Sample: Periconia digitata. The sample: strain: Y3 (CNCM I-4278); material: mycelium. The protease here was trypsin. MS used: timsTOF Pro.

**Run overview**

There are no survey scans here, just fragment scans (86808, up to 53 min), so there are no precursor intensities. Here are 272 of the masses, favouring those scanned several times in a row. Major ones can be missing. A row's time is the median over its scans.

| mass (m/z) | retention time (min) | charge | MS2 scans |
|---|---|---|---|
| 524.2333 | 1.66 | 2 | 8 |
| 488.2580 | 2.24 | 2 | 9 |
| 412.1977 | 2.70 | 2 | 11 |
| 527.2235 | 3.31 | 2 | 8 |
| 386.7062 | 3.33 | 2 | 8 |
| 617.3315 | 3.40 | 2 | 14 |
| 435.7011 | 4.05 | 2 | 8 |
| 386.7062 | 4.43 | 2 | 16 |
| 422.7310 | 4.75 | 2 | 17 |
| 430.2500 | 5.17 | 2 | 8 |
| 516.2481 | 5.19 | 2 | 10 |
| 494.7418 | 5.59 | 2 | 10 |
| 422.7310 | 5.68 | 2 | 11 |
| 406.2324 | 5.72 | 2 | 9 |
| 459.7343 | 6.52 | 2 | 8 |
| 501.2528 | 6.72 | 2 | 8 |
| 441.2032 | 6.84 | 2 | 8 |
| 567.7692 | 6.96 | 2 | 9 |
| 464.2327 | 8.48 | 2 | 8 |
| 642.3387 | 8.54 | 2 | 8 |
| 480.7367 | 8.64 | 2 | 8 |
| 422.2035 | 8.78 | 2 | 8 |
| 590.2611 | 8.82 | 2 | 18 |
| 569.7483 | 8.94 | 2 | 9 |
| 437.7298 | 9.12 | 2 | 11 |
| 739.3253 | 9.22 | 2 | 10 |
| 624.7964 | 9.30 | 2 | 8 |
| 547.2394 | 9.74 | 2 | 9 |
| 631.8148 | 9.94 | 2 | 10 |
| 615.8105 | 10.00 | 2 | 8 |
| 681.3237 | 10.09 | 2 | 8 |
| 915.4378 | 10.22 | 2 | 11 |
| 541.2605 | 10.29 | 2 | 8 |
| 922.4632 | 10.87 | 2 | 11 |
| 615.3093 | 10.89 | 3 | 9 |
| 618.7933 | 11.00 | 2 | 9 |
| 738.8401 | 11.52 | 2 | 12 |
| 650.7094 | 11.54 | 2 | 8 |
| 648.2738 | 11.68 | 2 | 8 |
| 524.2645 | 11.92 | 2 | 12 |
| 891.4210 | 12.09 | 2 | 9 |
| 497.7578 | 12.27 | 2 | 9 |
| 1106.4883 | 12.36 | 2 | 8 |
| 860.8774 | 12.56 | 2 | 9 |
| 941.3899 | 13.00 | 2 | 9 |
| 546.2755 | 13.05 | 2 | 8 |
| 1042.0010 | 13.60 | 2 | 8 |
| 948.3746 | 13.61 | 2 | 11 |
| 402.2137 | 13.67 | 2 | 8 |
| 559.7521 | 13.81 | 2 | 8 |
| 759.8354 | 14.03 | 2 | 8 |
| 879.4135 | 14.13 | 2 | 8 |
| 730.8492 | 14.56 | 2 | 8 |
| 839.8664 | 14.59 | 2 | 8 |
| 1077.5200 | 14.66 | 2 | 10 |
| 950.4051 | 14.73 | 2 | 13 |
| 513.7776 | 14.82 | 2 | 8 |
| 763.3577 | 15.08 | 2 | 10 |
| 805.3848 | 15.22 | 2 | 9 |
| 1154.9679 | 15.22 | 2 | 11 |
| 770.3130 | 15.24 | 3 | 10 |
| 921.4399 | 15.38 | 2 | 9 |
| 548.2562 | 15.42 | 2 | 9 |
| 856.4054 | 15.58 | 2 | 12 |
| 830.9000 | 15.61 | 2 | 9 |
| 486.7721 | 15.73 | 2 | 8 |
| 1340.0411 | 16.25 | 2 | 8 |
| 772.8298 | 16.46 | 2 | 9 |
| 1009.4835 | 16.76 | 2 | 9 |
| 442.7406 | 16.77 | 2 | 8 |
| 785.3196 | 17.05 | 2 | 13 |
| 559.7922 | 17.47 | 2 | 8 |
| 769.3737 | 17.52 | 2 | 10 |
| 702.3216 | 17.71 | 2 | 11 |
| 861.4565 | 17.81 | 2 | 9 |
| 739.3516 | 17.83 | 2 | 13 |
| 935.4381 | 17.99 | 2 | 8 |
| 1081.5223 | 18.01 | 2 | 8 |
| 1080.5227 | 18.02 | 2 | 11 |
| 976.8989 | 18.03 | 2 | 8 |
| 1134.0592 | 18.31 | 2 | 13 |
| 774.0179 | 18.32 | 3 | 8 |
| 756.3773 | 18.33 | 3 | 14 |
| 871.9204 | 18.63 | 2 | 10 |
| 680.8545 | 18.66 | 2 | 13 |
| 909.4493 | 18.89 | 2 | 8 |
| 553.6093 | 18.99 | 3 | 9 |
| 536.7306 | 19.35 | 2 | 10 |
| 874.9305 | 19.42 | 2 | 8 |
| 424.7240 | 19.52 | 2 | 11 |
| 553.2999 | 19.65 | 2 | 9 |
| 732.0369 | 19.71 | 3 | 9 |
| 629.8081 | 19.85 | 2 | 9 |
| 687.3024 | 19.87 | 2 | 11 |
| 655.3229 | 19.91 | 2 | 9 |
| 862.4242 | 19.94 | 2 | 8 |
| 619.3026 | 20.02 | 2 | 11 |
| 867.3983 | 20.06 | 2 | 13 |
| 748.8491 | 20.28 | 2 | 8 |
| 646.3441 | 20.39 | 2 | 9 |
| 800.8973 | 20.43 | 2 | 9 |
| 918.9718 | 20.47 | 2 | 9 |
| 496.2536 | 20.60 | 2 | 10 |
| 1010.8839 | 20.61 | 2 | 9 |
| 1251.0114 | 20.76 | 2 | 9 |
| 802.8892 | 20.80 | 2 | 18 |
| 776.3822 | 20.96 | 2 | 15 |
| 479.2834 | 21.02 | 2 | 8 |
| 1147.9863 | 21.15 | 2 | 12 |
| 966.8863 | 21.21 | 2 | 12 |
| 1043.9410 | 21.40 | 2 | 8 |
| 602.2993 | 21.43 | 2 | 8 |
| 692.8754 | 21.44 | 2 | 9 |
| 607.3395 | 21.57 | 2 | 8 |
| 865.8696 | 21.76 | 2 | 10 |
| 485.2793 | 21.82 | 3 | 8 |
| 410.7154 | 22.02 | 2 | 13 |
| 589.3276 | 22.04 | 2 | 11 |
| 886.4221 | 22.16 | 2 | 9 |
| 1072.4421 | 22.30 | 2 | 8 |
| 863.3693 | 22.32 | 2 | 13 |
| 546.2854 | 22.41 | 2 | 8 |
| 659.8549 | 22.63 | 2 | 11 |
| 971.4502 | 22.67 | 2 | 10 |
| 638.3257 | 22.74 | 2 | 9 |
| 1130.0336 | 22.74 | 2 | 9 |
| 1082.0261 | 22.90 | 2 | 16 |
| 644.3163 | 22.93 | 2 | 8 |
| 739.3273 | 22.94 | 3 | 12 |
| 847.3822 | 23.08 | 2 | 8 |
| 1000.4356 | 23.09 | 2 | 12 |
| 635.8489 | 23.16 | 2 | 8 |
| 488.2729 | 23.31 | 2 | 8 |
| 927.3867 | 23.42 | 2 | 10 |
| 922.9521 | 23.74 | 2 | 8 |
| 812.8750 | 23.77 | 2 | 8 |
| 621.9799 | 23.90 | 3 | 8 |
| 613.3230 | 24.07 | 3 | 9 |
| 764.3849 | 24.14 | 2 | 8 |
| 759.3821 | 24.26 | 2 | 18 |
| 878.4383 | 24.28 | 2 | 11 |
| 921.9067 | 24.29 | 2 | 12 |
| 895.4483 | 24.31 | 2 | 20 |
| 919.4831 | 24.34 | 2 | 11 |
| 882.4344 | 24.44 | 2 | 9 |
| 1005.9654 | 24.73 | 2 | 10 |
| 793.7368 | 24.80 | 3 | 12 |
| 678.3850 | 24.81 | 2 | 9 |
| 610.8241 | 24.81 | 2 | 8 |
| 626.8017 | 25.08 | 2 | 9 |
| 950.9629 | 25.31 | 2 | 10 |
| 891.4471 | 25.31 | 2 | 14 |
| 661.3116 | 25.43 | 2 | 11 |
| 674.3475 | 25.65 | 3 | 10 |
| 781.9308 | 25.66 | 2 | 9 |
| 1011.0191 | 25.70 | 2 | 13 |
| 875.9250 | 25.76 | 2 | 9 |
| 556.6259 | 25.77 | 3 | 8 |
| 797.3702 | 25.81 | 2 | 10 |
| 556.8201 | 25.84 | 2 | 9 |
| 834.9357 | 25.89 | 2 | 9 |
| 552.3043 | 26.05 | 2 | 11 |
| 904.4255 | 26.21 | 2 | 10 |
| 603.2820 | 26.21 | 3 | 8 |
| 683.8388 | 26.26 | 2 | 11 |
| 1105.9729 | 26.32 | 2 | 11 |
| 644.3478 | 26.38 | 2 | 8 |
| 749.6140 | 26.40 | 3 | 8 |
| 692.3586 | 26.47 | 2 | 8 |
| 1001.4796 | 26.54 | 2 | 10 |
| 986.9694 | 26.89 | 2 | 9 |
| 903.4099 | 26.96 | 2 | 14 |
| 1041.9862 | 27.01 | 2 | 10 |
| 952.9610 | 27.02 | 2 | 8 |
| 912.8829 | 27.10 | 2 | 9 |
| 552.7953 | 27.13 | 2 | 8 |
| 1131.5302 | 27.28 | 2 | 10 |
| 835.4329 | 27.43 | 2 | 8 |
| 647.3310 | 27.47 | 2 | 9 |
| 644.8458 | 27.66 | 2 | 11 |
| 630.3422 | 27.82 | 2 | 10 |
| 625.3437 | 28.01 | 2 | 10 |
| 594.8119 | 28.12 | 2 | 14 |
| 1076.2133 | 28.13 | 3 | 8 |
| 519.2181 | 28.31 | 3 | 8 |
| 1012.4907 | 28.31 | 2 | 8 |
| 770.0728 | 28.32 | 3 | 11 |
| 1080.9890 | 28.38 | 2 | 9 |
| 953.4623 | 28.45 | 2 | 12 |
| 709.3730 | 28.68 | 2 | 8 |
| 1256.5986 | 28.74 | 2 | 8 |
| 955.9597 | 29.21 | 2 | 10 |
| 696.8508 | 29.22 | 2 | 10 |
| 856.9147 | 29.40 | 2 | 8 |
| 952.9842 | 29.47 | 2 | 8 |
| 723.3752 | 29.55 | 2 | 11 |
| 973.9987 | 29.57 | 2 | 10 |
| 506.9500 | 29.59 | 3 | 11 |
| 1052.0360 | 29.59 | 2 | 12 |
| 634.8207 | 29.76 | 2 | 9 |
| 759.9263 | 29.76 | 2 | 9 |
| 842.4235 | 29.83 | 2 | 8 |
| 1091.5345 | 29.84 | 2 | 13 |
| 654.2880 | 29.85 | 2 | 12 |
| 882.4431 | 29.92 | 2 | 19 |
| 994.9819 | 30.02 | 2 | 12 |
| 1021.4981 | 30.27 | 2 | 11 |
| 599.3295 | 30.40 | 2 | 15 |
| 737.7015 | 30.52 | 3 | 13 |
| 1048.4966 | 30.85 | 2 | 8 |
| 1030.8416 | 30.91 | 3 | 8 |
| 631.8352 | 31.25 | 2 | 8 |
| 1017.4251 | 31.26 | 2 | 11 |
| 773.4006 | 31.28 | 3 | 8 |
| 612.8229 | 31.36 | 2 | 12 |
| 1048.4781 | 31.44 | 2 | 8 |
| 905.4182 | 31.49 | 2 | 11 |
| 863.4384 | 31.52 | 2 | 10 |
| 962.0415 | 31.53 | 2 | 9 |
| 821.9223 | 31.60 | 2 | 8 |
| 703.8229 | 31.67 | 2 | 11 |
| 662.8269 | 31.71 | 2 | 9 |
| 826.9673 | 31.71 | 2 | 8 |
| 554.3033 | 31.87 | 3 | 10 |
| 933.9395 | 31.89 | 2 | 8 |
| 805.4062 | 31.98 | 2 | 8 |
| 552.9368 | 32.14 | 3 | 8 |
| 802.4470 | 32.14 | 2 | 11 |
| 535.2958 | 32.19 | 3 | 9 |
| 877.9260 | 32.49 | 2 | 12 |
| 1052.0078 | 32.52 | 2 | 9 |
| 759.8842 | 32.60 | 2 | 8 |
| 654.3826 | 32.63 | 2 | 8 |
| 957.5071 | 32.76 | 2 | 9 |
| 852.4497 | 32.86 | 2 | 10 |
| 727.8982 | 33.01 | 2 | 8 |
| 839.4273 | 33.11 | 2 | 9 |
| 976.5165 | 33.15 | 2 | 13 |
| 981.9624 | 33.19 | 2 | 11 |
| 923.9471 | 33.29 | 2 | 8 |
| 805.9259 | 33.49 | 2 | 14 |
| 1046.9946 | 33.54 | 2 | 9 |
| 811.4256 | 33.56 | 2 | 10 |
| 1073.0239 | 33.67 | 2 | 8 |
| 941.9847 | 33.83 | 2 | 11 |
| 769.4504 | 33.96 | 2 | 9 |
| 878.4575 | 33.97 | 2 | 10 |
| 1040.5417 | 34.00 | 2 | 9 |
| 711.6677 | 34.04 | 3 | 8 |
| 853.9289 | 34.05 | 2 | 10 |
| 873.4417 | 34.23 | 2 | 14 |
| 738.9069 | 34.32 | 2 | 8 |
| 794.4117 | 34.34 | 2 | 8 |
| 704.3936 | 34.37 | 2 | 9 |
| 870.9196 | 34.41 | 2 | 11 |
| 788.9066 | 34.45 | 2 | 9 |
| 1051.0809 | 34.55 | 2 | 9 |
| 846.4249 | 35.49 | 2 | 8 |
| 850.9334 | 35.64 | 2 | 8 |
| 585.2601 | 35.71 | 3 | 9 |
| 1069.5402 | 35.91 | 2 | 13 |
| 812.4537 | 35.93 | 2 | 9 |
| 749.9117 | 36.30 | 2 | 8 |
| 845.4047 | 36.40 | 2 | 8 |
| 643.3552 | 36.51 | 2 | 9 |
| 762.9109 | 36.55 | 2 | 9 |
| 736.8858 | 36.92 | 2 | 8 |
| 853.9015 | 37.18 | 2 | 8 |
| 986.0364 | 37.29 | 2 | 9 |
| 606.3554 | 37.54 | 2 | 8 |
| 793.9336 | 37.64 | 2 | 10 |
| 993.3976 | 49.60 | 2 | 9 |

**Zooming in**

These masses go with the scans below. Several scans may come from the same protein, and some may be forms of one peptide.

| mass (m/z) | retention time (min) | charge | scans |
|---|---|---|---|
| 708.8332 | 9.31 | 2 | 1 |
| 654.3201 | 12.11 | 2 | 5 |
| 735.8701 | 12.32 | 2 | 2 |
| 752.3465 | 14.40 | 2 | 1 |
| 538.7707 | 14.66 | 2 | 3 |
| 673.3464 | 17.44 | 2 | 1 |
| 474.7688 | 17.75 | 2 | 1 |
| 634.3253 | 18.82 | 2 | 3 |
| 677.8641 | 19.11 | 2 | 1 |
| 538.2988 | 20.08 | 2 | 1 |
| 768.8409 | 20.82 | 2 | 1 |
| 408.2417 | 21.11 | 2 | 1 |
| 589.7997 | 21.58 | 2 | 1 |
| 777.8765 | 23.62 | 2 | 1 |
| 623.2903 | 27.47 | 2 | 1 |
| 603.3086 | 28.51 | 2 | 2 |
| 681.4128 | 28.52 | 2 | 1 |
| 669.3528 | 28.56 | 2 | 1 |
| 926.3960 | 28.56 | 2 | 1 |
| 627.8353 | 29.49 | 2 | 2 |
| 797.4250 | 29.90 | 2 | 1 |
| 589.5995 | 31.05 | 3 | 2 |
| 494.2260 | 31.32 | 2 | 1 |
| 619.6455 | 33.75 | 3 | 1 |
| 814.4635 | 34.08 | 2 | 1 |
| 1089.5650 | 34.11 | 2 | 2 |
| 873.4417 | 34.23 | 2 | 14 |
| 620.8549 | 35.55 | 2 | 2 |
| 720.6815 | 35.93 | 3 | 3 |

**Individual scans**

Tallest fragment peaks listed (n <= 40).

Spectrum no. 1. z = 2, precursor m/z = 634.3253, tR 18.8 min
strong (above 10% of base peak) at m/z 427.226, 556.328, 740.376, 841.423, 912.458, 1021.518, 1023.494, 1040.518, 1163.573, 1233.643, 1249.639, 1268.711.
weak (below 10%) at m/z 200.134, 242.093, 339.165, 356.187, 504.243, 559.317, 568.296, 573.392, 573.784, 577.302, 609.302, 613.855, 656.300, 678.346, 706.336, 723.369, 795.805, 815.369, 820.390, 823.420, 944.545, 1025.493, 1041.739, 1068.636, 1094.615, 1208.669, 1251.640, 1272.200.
Peaks accounted for: y6 = 740.376, y7 = 841.423, y8 = 912.458, y9 = 1040.518, y10²⁺ = 577.302, b3 = 356.187, b4 = 427.226, y7-H2O = 823.420, y9-NH3 = 1023.494, y10-H2O²⁺ = 568.296, b3-NH3 = 339.165
Rank 1: NIQATYELSTK
Estimated probability: 99%

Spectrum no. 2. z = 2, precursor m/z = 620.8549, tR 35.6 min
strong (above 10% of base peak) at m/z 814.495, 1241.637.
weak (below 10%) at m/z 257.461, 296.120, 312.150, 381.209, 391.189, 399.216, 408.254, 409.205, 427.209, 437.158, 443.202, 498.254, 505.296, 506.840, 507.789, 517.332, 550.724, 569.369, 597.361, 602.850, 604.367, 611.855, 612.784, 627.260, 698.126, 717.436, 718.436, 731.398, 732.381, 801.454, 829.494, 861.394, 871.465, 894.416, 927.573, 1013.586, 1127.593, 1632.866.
Peaks accounted for: y5 = 517.332, y6 = 604.367, y8 = 814.495, y9 = 927.573, b3-H2O = 296.120, b4-H2O = 409.205, precursor-H2O²⁺ = 611.855, internal-PLSSLV = 597.361
Rank 1: DPTLPLSSLVAK
Estimated probability: 90%

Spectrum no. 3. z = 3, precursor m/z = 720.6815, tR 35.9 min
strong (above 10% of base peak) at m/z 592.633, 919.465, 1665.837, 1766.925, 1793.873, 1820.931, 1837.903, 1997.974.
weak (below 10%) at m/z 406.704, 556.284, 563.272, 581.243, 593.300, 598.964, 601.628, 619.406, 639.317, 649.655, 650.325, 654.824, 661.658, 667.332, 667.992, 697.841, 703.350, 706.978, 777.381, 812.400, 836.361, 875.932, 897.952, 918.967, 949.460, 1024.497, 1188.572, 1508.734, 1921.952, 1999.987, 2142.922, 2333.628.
Peaks accounted for: no assignments
Rank 1: unassigned

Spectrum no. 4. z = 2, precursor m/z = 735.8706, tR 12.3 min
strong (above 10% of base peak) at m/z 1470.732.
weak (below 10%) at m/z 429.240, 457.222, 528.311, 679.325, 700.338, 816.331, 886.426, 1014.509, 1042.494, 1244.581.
Peaks accounted for: y4 = 429.240, y5 = 528.311, y8 = 886.426, y9 = 1014.509, y11 = 1244.581, y12²⁺ = 679.325, b4 = 457.222, b6 = 700.338, b9 = 1042.494, precursor = 1470.732
Rank 1: ILDDKDNEVPQGK
Estimated probability: 99%

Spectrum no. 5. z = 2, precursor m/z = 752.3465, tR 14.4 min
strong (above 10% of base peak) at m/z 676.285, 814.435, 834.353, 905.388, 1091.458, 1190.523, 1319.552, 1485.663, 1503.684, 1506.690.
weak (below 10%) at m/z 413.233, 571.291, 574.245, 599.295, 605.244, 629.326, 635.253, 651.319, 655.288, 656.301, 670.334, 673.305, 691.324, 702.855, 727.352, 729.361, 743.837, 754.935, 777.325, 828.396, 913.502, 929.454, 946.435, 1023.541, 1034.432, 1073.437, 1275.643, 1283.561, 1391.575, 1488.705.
Peaks accounted for: y5 = 605.244, y6 = 676.285, y7 = 777.325, y8 = 834.353, y9 = 905.388, y10 = 1034.432, y11 = 1091.458, y12 = 1190.523, y13 = 1319.552, b4 = 413.233, b6 = 599.295, b7 = 670.334, b8 = 727.352, b9 = 828.396, y11-H2O = 1073.437, precursor-NH3²⁺ = 743.837, precursor = 1503.684
Rank 1: LAEVGEAGTAADDER
Estimated probability: 99%

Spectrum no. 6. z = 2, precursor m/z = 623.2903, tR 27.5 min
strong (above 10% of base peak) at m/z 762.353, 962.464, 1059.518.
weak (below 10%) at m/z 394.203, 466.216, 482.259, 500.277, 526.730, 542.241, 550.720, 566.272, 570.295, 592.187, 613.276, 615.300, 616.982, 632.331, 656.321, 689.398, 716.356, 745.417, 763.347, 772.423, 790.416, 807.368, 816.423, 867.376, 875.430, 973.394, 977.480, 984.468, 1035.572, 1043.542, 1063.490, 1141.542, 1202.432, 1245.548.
Peaks accounted for: y6 = 762.353, y7 = 875.430, y8 = 962.464, y9 = 1059.518, b6 = 613.276, y4-H2O = 500.277, y5-H2O = 615.300, internal-PSLED = 542.241
Rank 1: DAPSLEDLEEK
Estimated probability: 99%

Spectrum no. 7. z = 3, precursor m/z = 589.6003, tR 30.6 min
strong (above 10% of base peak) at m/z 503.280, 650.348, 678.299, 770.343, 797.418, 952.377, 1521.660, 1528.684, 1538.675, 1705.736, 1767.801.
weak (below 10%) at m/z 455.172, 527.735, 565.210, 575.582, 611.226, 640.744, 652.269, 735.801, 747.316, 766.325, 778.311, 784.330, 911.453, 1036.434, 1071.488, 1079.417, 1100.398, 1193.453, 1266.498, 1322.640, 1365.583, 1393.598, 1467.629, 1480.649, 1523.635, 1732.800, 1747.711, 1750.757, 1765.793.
Peaks accounted for: y4 = 503.280, y5 = 650.348, y6 = 797.418, y7 = 911.453, y8 = 1071.488, y12 = 1538.675, y8-NH3²⁺ = 527.735, y12-NH3 = 1521.660, b5-H2O = 565.210, b6-H2O = 678.299, b8-H2O = 952.377
Rank 1: EVGC[Carbamidomethyl]HIC[Carbamidomethyl]NFFQDIK
Estimated probability: 90%

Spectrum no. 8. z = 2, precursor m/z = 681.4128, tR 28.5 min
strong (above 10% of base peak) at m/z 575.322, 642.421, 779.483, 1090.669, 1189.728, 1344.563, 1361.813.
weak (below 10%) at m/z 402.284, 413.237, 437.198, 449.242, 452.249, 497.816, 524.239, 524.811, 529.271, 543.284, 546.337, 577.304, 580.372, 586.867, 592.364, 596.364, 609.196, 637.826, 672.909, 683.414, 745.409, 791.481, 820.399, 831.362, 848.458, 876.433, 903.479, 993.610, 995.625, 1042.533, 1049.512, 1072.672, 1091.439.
Peaks accounted for: y5 = 642.421, y6 = 779.483, y8 = 993.610, y9 = 1090.669, y10 = 1189.728, b8 = 848.458, y9-H2O = 1072.672, y10-NH3²⁺ = 586.867, b5-H2O = 452.249, precursor-NH3²⁺ = 672.909, precursor = 1361.813, internal-PTIHQ = 577.304
Rank 1: TAVPTIHQILLR
Estimated probability: 99%

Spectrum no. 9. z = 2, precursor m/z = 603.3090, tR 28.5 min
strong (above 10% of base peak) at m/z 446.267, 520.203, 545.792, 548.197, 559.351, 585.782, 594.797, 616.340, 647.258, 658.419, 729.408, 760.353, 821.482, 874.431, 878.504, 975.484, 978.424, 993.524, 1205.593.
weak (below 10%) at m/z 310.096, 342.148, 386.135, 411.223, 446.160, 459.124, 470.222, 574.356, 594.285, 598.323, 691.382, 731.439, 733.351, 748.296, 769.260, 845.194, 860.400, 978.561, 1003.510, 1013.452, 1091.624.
Peaks accounted for: y4 = 446.267, y5 = 559.351, y6 = 658.419, y7 = 821.482, y8 = 878.504, y9 = 993.524, y10²⁺ = 545.792, b5 = 548.197, b6 = 647.258, b7 = 760.353, b3-H2O = 310.096, a5 = 520.203, precursor-NH3²⁺ = 594.797
Rank 1: DPDGYVIITGR
Estimated probability: 99%

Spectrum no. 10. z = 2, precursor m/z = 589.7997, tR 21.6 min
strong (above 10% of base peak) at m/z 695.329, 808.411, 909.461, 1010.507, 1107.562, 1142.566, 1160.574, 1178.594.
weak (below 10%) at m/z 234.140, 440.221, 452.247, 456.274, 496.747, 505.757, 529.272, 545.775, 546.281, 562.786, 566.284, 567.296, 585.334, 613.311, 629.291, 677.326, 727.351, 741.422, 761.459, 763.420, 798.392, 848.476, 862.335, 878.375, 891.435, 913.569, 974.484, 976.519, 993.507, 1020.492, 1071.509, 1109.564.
Peaks accounted for: y2 = 234.140, y4 = 452.247, y5 = 566.284, y6 = 695.329, y7 = 808.411, y8 = 909.461, y9 = 1010.507, y9²⁺ = 505.757, y10 = 1107.562, b6 = 613.311, b7 = 727.351, b8 = 798.392, y6-H2O = 677.326, y9-H2O²⁺ = 496.747, y10-NH3²⁺ = 545.775, precursor = 1178.594
Rank 1: APTTLENAFSK
Estimated probability: 99%

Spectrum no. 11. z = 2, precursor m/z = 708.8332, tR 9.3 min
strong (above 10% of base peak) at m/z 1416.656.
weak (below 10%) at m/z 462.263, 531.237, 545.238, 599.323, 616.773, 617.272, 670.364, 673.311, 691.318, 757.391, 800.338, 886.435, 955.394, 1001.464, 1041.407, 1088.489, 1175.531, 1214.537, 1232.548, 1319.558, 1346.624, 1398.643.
Peaks accounted for: y4 = 462.263, y5 = 599.323, y6 = 670.364, y7 = 757.391, y8 = 886.435, y9 = 1001.464, y10 = 1088.489, y11 = 1175.531, y12 = 1232.548, y12²⁺ = 616.773, y13²⁺ = 673.311, b6 = 531.237, b10 = 955.394, y12-H2O = 1214.537, b9-H2O = 800.338, precursor = 1416.656
Rank 1: ALGSSDESAHSSIR
Estimated probability: 99%

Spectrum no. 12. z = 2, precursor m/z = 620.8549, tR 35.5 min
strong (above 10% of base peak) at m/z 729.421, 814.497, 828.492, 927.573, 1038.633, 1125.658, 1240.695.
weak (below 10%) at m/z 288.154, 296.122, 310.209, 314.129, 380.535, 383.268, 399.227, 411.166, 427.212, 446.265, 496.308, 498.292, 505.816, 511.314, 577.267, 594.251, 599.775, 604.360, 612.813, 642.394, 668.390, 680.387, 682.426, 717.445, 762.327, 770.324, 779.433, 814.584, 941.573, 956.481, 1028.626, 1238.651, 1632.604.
The same precursor as scan 2 and at about the same time. The peaks in common include that scan's y6, y8 and y9.
Peaks accounted for: y6 = 604.360, y7 = 717.445, y8 = 814.497, y9 = 927.573, y10 = 1028.626, y11 = 1125.658, b3 = 314.129, b4 = 427.212, y10-H2O²⁺ = 505.816, b3-H2O = 296.122, precursor = 1240.695, internal-LSS = 288.154
Rank 1: DPTLPLSSLVAK
Estimated probability: 90%

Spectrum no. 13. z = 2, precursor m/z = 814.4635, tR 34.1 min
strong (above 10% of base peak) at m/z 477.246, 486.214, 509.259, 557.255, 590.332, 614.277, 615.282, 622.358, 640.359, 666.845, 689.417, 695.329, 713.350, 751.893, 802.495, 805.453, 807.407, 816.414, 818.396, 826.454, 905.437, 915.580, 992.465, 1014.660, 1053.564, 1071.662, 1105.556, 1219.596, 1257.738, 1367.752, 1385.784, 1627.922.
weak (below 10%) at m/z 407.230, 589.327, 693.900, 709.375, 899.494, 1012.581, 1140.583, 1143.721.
Peaks accounted for: y6 = 689.417, y7 = 802.495, y8 = 915.580, y9 = 1014.660, y10 = 1071.662, y12 = 1257.738, y13 = 1385.784, b4 = 486.214, b5 = 557.255, b6 = 614.277, b7 = 713.350, b7-H2O = 695.329, precursor-H2O²⁺ = 805.453, precursor = 1627.922
Rank 1: LEQDAGVLLVQTTLK
Estimated probability: 99%

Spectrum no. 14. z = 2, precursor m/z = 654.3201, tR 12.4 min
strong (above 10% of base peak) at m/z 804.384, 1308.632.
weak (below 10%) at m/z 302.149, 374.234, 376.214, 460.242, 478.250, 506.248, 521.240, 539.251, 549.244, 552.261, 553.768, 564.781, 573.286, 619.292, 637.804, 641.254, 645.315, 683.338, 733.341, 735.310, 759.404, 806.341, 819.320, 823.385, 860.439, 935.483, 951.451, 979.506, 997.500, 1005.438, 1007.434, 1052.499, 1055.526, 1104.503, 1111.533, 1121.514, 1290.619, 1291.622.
Peaks accounted for: y4 = 374.234, y8 = 759.404, y9 = 860.439, y10 = 997.500, b4 = 549.244, b6 = 735.310, b7 = 806.341, b9 = 1005.438, b10 = 1104.503, y10-H2O = 979.506, precursor-H2O²⁺ = 645.315
Rank 1: YFHTDAAQAVGK
Estimated probability: 99%

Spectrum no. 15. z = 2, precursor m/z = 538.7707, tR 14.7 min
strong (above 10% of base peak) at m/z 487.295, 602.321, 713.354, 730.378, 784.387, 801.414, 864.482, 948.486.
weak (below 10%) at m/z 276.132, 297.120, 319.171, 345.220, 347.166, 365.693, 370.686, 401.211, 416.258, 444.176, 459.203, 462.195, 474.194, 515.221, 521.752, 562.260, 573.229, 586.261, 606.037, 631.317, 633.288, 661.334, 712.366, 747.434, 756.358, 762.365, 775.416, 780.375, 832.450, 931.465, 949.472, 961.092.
Peaks accounted for: y3 = 345.220, y4 = 416.258, y5 = 487.295, y6 = 602.321, y7 = 730.378, y7²⁺ = 365.693, y8 = 801.414, y8²⁺ = 401.211, y9 = 948.486, b3 = 276.132, b4 = 347.166, y7-H2O = 712.366, y7-NH3 = 713.354, y8-NH3 = 784.387, b6-NH3 = 573.229, a4 = 319.171, internal-FAQD = 462.195
Rank 1: GAFAQDAAAVR
Estimated probability: 99%

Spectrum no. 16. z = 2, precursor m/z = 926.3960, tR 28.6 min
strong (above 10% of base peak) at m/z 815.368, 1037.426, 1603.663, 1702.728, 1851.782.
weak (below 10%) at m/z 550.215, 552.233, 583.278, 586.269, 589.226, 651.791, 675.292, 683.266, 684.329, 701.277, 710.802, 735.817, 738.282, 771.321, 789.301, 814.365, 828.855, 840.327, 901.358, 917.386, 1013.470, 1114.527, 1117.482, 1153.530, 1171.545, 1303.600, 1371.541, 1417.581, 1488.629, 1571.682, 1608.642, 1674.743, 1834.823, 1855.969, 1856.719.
Peaks accounted for: y5 = 550.215, y7 = 738.282, y10 = 1037.426, b5 = 583.278, b6 = 684.329, b7 = 815.368, b9 = 1013.470, b10 = 1114.527, b11 = 1171.545, b11²⁺ = 586.269, b12²⁺ = 651.791, b13 = 1417.581, b14 = 1488.629, b15 = 1603.663, b16 = 1702.728, b11-H2O = 1153.530, b14-H2O²⁺ = 735.817, a16 = 1674.743, precursor-H2O²⁺ = 917.386, precursor = 1851.782
Rank 1: RPEEATMPTTGMDADVM
Estimated probability: 99%

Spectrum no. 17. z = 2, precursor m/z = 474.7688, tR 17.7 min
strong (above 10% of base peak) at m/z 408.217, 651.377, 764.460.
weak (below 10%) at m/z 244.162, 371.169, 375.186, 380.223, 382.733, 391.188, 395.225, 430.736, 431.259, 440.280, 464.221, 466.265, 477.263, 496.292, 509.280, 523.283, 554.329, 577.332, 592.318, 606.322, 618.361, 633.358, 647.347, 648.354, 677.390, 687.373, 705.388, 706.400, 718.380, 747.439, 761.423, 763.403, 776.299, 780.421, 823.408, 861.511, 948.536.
Peaks accounted for: y2 = 244.162, y4 = 440.280, y5 = 554.329, y6 = 651.377, y7 = 764.460, y7²⁺ = 382.733, y8 = 861.511, y8²⁺ = 431.259, b4 = 395.225, b6 = 606.322, b7 = 705.388, y7-NH3 = 747.439, b7-H2O = 687.373, a7 = 677.390, precursor-NH3²⁺ = 466.265, internal-PNPV = 408.217
Rank 1: SPLPNPVPK
Estimated probability: 90%

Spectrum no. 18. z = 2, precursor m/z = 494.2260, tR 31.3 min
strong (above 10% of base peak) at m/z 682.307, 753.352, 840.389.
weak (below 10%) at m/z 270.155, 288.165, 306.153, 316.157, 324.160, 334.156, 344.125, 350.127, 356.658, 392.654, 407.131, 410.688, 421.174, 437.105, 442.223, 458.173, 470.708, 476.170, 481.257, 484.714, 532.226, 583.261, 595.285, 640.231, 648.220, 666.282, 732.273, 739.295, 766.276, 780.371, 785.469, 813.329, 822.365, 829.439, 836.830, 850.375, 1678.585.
Peaks accounted for: y4 = 595.285, y5 = 682.307, y6 = 753.352, y7 = 840.389, y7-H2O = 822.365, internal-FW = 334.156, internal-ASDF = 421.174
Rank 1: FSASDFWK
Estimated probability: 99%

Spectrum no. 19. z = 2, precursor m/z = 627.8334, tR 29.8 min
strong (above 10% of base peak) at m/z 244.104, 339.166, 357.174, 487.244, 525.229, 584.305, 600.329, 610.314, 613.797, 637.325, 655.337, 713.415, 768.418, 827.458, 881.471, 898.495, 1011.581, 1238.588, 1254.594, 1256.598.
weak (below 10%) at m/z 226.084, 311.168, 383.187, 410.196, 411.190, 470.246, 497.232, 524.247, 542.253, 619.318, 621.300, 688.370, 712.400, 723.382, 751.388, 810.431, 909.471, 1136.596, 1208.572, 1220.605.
Peaks accounted for: y5 = 487.244, y6 = 600.329, y7 = 713.415, y8 = 827.458, y9 = 898.495, y10 = 1011.581, b3 = 357.174, b5 = 542.253, b6 = 655.337, b7 = 768.418, y8-NH3 = 810.431, y9-NH3 = 881.471, b2-H2O = 226.084, b3-H2O = 339.166, b4-H2O = 410.196, b4-NH3 = 411.190, b5-H2O = 524.247, b5-NH3 = 525.229, b6-H2O = 637.325, b7-NH3 = 751.388, precursor-NH3²⁺ = 619.318
Rank 1: ENLANLIGADPK
Estimated probability: 99%

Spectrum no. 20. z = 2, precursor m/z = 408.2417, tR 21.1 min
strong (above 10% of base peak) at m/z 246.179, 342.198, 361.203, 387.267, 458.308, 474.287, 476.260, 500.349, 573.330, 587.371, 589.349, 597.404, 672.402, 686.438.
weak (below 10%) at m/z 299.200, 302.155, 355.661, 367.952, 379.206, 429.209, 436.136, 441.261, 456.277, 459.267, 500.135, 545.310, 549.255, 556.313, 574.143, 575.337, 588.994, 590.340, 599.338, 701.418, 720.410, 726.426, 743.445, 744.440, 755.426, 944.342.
Peaks accounted for: y2 = 246.179, y3 = 361.203, y4 = 474.287, y5 = 587.371, y6 = 686.438, b3 = 342.198, y4-H2O = 456.277
Rank 1: EVILDVK
Estimated probability: 98%

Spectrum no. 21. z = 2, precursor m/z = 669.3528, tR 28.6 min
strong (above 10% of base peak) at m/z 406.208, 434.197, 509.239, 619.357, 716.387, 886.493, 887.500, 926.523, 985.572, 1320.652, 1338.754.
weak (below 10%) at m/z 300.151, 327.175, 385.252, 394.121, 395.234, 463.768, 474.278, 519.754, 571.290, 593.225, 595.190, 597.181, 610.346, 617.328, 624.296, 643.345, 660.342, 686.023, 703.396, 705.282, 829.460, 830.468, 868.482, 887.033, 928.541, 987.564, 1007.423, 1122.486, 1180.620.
Peaks accounted for: y7 = 716.387, y9 = 886.493, y10 = 985.572, b6 = 509.239, y9-H2O = 868.482, b5-H2O = 434.197, precursor-H2O²⁺ = 660.342
Rank 1: [Gln->pyro-Glu]-QPGSVGIGQGVEVK
Estimated probability: 90%

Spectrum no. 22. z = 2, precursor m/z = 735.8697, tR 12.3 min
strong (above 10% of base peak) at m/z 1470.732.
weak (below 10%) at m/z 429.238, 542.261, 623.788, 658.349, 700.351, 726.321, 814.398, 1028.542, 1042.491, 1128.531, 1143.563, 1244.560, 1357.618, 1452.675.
Same precursor as scan 4 and at about the same time. Shared peaks include that scan's b6, b9, y4 and y11.
Peaks accounted for: y4 = 429.238, y11 = 1244.560, y12 = 1357.618, b6 = 700.351, b7 = 814.398, b9 = 1042.491, precursor = 1470.732
Rank 1: ILDDKDNEVPQGK
Estimated probability: 90%

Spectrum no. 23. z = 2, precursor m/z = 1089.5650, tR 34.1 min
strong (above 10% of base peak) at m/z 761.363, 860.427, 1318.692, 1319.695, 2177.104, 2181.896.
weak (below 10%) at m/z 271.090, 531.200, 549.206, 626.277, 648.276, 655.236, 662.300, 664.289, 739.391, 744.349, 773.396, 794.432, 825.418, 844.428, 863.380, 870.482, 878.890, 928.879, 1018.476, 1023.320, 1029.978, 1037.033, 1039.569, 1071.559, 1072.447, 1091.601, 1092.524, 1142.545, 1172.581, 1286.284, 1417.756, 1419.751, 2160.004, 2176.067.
Peaks accounted for: y6 = 739.391, y12 = 1318.692, y13 = 1417.756, b6 = 549.206, b7 = 662.300, b8 = 761.363, b9 = 860.427, b12 = 1142.545, b6-H2O = 531.200, y12 iso1 = 1319.695
Rank 1: DSSSTAIVVPGQSPLTISYQK
Estimated probability: 90%

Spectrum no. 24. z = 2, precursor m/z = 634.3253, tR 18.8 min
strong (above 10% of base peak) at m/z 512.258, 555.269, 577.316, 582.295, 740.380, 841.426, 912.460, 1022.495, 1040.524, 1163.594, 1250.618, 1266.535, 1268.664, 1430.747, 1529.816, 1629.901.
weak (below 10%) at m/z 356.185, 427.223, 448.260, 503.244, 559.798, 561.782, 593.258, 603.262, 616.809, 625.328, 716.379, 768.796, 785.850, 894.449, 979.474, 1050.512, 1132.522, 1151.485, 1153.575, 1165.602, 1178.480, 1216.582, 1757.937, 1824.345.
The same precursor as scan 1 and at about the same time. Recurring here: that scan's b3, b4, y6, y7, y8 and y9.
Peaks accounted for: y5 = 577.316, y6 = 740.380, y7 = 841.426, y8 = 912.460, y9 = 1040.524, b3 = 356.185, b4 = 427.223, y8-H2O = 894.449, y9-H2O = 1022.495, y9-NH3²⁺ = 512.258, precursor-H2O²⁺ = 625.328
Rank 1: NIQATYELSTK
Estimated probability: 99%

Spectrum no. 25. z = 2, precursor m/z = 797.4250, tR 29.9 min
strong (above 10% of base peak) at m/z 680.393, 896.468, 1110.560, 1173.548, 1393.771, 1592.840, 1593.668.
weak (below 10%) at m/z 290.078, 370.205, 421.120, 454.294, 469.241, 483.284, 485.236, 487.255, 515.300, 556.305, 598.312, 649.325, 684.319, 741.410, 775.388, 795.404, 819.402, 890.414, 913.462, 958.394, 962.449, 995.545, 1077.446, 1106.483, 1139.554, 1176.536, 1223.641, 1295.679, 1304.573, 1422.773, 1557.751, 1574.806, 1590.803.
Peaks accounted for: no assignments
Rank 1: no reliable match

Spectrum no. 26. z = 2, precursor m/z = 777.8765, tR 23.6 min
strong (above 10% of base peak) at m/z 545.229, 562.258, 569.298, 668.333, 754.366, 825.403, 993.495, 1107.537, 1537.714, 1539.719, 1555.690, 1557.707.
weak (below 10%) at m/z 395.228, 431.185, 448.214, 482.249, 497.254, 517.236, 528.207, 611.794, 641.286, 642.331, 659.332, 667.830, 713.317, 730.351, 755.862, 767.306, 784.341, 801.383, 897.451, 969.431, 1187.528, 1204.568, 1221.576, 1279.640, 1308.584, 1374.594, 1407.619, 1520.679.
Peaks accounted for: y3 = 395.228, y7 = 754.366, y8 = 825.403, y10 = 993.495, y10²⁺ = 497.254, y11 = 1107.537, y12 = 1221.576, y13²⁺ = 667.830, b4 = 448.214, b5 = 562.258, b7 = 730.351, b8 = 801.383, b4-NH3 = 431.185, b5-NH3 = 545.229, b7-NH3 = 713.317, b10-NH3 = 969.431
Rank 1: GYLNNPAANASSFTK
Estimated probability: 99%

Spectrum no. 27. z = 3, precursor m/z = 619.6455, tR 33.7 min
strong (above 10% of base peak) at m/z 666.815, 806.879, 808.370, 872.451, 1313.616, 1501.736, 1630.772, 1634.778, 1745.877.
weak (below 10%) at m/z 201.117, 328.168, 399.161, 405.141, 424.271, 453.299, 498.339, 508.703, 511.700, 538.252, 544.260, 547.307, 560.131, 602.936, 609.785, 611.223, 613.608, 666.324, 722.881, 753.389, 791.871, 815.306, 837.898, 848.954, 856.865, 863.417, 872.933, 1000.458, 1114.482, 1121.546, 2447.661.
Peaks accounted for: y11²⁺ = 609.785, y12²⁺ = 666.324, y14 = 1501.736, y15 = 1630.772, y16²⁺ = 872.451, y10-NH3 = 1114.482, y12-H2O = 1313.616, y15-H2O²⁺ = 806.879, y16-H2O²⁺ = 863.417
Rank 1: LLEGLLSMDHTTLNGSR
Estimated probability: 90%

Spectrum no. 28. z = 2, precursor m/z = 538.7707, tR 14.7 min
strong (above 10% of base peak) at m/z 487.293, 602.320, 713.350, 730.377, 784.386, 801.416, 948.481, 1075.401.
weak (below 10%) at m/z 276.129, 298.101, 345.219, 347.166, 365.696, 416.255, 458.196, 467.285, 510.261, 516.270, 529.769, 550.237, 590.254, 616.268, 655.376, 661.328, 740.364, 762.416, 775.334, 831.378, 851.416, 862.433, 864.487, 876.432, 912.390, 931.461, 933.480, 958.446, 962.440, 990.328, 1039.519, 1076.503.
Same precursor as scan 15 and at about the same time. Shared peaks include that scan's y3, y4, y5, y6, y7, y7²⁺, y8 and y9.
Peaks accounted for: y3 = 345.219, y4 = 416.255, y5 = 487.293, y6 = 602.320, y7 = 730.377, y7²⁺ = 365.696, y8 = 801.416, y9 = 948.481, y10²⁺ = 510.261, b3 = 276.129, b4 = 347.166, b6 = 590.254, y7-NH3 = 713.350, y8-NH3 = 784.386, y9-NH3 = 931.461, b5-NH3 = 458.196, precursor-H2O²⁺ = 529.769
Rank 1: GAFAQDAAAVR
Estimated probability: 99%

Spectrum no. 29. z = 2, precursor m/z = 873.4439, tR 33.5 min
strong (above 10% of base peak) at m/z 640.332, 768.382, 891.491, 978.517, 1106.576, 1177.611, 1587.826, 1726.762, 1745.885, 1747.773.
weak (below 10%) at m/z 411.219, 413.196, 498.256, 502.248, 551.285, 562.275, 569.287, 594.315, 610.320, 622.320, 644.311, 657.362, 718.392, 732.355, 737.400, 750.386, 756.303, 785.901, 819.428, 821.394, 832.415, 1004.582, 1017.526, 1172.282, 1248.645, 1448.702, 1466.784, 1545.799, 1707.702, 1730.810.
Peaks accounted for: y9 = 978.517, y10 = 1106.576, y11 = 1177.611, y12 = 1248.645, y15 = 1587.826, b5 = 498.256, b6 = 569.287, b8 = 768.382, y15-NH3²⁺ = 785.901, b7-H2O = 622.320, precursor = 1745.885, internal-APIE = 411.219
Rank 1: SAPIEAAQPDDVALVLH
Estimated probability: 90%

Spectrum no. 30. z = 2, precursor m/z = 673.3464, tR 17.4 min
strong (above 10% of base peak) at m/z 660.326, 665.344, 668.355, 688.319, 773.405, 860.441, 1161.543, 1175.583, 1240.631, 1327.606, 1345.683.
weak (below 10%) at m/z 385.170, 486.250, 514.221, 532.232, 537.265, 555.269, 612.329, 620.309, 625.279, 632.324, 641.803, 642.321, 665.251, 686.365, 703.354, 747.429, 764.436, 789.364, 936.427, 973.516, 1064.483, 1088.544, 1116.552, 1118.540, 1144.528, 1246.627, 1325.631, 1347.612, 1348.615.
Peaks accounted for: y6 = 660.326, y7 = 773.405, y8 = 860.441, y9 = 973.516, y10 = 1088.544, y11 = 1175.583, y12 = 1246.627, b5 = 486.250, b7 = 686.365, y6-H2O = 642.321, b6-H2O = 555.269, b7-H2O = 668.355, precursor = 1345.683, internal-PSSNQ = 514.221
Rank 1: VASDLSIPSSNQK
Estimated probability: 99%

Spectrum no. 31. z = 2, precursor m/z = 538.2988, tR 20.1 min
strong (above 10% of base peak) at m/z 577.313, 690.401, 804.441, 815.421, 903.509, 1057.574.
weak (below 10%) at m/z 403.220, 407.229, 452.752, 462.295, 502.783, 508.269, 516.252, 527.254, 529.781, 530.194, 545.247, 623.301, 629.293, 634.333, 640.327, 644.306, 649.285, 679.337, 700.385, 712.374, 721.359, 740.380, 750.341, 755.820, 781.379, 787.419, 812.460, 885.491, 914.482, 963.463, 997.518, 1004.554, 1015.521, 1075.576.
Peaks accounted for: y4 = 462.295, y5 = 577.313, y6 = 690.401, y7 = 804.441, y8 = 903.509, y9 = 1004.554, y9²⁺ = 502.783, y7-NH3 = 787.419, y8-H2O = 885.491, precursor-NH3²⁺ = 529.781
Rank 1: ATVNLDTTIK
Estimated probability: 99%

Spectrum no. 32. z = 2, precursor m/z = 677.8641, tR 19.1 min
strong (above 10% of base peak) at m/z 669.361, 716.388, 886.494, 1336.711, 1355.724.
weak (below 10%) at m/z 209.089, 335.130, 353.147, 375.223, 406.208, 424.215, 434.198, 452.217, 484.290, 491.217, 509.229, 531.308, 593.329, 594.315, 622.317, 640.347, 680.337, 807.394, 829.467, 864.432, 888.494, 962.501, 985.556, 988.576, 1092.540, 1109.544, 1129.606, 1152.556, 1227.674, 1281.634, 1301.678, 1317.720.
Compared with scan 21, the neutral mass is about 17.02 Da heavier. The peaks in common include that scan's y7, y9 and y10.
Peaks accounted for: y3 = 375.223, y5 = 531.308, y7 = 716.388, y8 = 829.467, y9 = 886.494, y10 = 985.556, y12 = 1129.606, b12 = 1109.544, b2-NH3 = 209.089, b4-NH3 = 353.147, b6-NH3 = 509.229, b7-NH3 = 622.317, b9-NH3 = 807.394, b11-H2O = 962.501
Rank 1: QPGSVGIGQGVEVK
Estimated probability: 99%

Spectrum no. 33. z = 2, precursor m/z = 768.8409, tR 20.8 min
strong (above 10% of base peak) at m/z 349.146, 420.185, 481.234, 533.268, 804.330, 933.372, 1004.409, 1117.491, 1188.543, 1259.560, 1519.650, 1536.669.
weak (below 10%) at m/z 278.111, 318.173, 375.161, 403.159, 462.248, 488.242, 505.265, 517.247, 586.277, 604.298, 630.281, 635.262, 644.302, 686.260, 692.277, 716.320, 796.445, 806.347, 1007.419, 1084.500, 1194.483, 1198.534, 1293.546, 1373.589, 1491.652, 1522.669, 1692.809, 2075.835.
Peaks accounted for: y3 = 318.173, y4 = 481.234, y5 = 644.302, y6 = 804.330, y7 = 933.372, y8 = 1004.409, y9 = 1117.491, y10 = 1188.543, y11 = 1259.560, y11²⁺ = 630.281, y12 = 1373.589, b2 = 278.111, b3 = 349.146, b4 = 420.185, b5 = 533.268, b6 = 604.298, b4-NH3 = 403.159, b7-NH3 = 716.320, precursor = 1536.669
Rank 1: YNAAIAEC[Carbamidomethyl]YYNGK
Estimated probability: 99%

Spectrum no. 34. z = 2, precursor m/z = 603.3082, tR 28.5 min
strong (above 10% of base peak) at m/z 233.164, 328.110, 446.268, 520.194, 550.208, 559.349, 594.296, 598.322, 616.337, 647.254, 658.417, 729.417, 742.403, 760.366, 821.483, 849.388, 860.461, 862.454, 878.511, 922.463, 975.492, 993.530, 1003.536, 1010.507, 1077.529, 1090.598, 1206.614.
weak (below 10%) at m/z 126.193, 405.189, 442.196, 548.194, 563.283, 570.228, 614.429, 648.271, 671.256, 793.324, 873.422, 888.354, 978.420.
Same precursor as scan 9 and at about the same time. Shared peaks include scan 9's b5, b6, y4, y5, y6, y7, y8 and y9.
Peaks accounted for: y4 = 446.268, y5 = 559.349, y6 = 658.417, y7 = 821.483, y8 = 878.511, y9 = 993.530, y10 = 1090.598, b3 = 328.110, b5 = 548.194, b6 = 647.254, b8 = 873.422, precursor-H2O²⁺ = 594.296
Rank 1: DPDGYVIITGR
Estimated probability: 99%

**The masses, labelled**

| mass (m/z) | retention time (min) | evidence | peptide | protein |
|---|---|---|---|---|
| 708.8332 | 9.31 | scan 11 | ALGSSDESAHSSIR | cysteine desulfurase (A0A9W4UCK3) |
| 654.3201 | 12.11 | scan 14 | YFHTDAAQAVGK | cysteine desulfurase (A0A9W4UCK3) |
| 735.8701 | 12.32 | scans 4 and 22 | ILDDKDNEVPQGK | Peroxisomal-coenzyme A synthetase (A0A9W4XUL3) |
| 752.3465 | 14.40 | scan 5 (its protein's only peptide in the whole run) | LAEVGEAGTAADDER | Peroxin/Ferlin domain-containing protein (A0A9W4UDT7) (rests on one peptide) |
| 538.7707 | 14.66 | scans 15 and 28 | GAFAQDAAAVR | Peroxisomal-coenzyme A synthetase (A0A9W4XUL3) |
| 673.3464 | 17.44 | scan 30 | VASDLSIPSSNQK | WLM domain-containing protein (A0A9W4UD42) |
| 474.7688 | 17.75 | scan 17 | SPLPNPVPK | Peroxisomal-coenzyme A synthetase (A0A9W4XUL3) |
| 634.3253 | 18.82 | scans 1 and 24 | NIQATYELSTK | Peroxisomal-coenzyme A synthetase (A0A9W4XUL3) |
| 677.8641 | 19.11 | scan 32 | QPGSVGIGQGVEVK | Peroxisomal-coenzyme A synthetase (A0A9W4XUL3) |
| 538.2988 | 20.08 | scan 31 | ATVNLDTTIK | cysteine desulfurase (A0A9W4UCK3) |
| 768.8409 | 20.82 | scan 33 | YNAAIAEC[Carbamidomethyl]YYNGK | Peroxisomal-coenzyme A synthetase (A0A9W4XUL3) |
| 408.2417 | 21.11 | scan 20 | EVILDVK | Peroxisomal-coenzyme A synthetase (A0A9W4XUL3) |
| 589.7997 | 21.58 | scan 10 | APTTLENAFSK | Peroxisomal-coenzyme A synthetase (A0A9W4XUL3) |
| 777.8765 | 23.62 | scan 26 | GYLNNPAANASSFTK | Peroxisomal-coenzyme A synthetase (A0A9W4XUL3) |
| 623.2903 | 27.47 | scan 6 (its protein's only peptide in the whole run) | DAPSLEDLEEK | Vps72/YL1 C-terminal domain-containing protein (A0A9W4XR58) (rests on one peptide) |
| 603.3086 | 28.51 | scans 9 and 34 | DPDGYVIITGR | Peroxisomal-coenzyme A synthetase (A0A9W4XUL3) |
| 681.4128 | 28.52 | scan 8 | TAVPTIHQILLR | Peroxisomal-coenzyme A synthetase (A0A9W4XUL3) |
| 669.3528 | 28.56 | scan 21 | [Gln->pyro-Glu]-QPGSVGIGQGVEVK | Peroxisomal-coenzyme A synthetase (A0A9W4XUL3) |
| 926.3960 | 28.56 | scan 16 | RPEEATMPTTGMDADVM | cysteine desulfurase (A0A9W4UCK3) |
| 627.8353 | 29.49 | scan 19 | ENLANLIGADPK | cysteine desulfurase (A0A9W4UCK3) |
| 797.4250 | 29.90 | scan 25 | no label | - |
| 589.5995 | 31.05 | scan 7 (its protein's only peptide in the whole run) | EVGC[Carbamidomethyl]HIC[Carbamidomethyl]NFFQDIK | Uncharacterized protein (A0A9W4XY87) (rests on one peptide) |
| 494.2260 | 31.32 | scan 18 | FSASDFWK | Peroxisomal-coenzyme A synthetase (A0A9W4XUL3) |
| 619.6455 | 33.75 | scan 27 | LLEGLLSMDHTTLNGSR | cysteine desulfurase (A0A9W4UCK3) |
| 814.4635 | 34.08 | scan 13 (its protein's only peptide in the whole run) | LEQDAGVLLVQTTLK | YTM1 (rests on one peptide) |
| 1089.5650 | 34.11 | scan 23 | DSSSTAIVVPGQSPLTISYQK | Peroxisomal-coenzyme A synthetase (A0A9W4XUL3) |
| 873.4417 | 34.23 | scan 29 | SAPIEAAQPDDVALVLH | Peroxisomal-coenzyme A synthetase (A0A9W4XUL3) |
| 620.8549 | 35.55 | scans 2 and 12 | DPTLPLSSLVAK | WLM domain-containing protein (A0A9W4UD42) |
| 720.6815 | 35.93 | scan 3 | no label | - |

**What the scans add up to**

- Scans 1, 4, 8, 9, 10, 15, 17, 18, 20, 21, 22, 23, 24, 26, 28, 29, 32, 33 and 34: 14 peptides of Peroxisomal-coenzyme A synthetase (PDIGIT_LOCUS11368, A0A9W4XUL3). These scans cover residues 2-33, 109-119, 124-143, 152-168, 192-202, 237-244, 255-275, 326-352, 366-380 and 393-403 of its 514 residues.
- Scans 2, 12 and 30: 2 peptides of WLM domain-containing protein (PDIGIT_LOCUS6768, A0A9W4UD42). These scans cover residues 36-48 and 64-75 of its 332 residues.
- Scans 11, 14, 16, 19, 27 and 31: 6 peptides of cysteine desulfurase (PDIGIT_LOCUS5288, A0A9W4UCK3). These scans cover residues 53-62, 75-91, 161-172, 283-294, 384-400 and 448-461 of its 511 residues.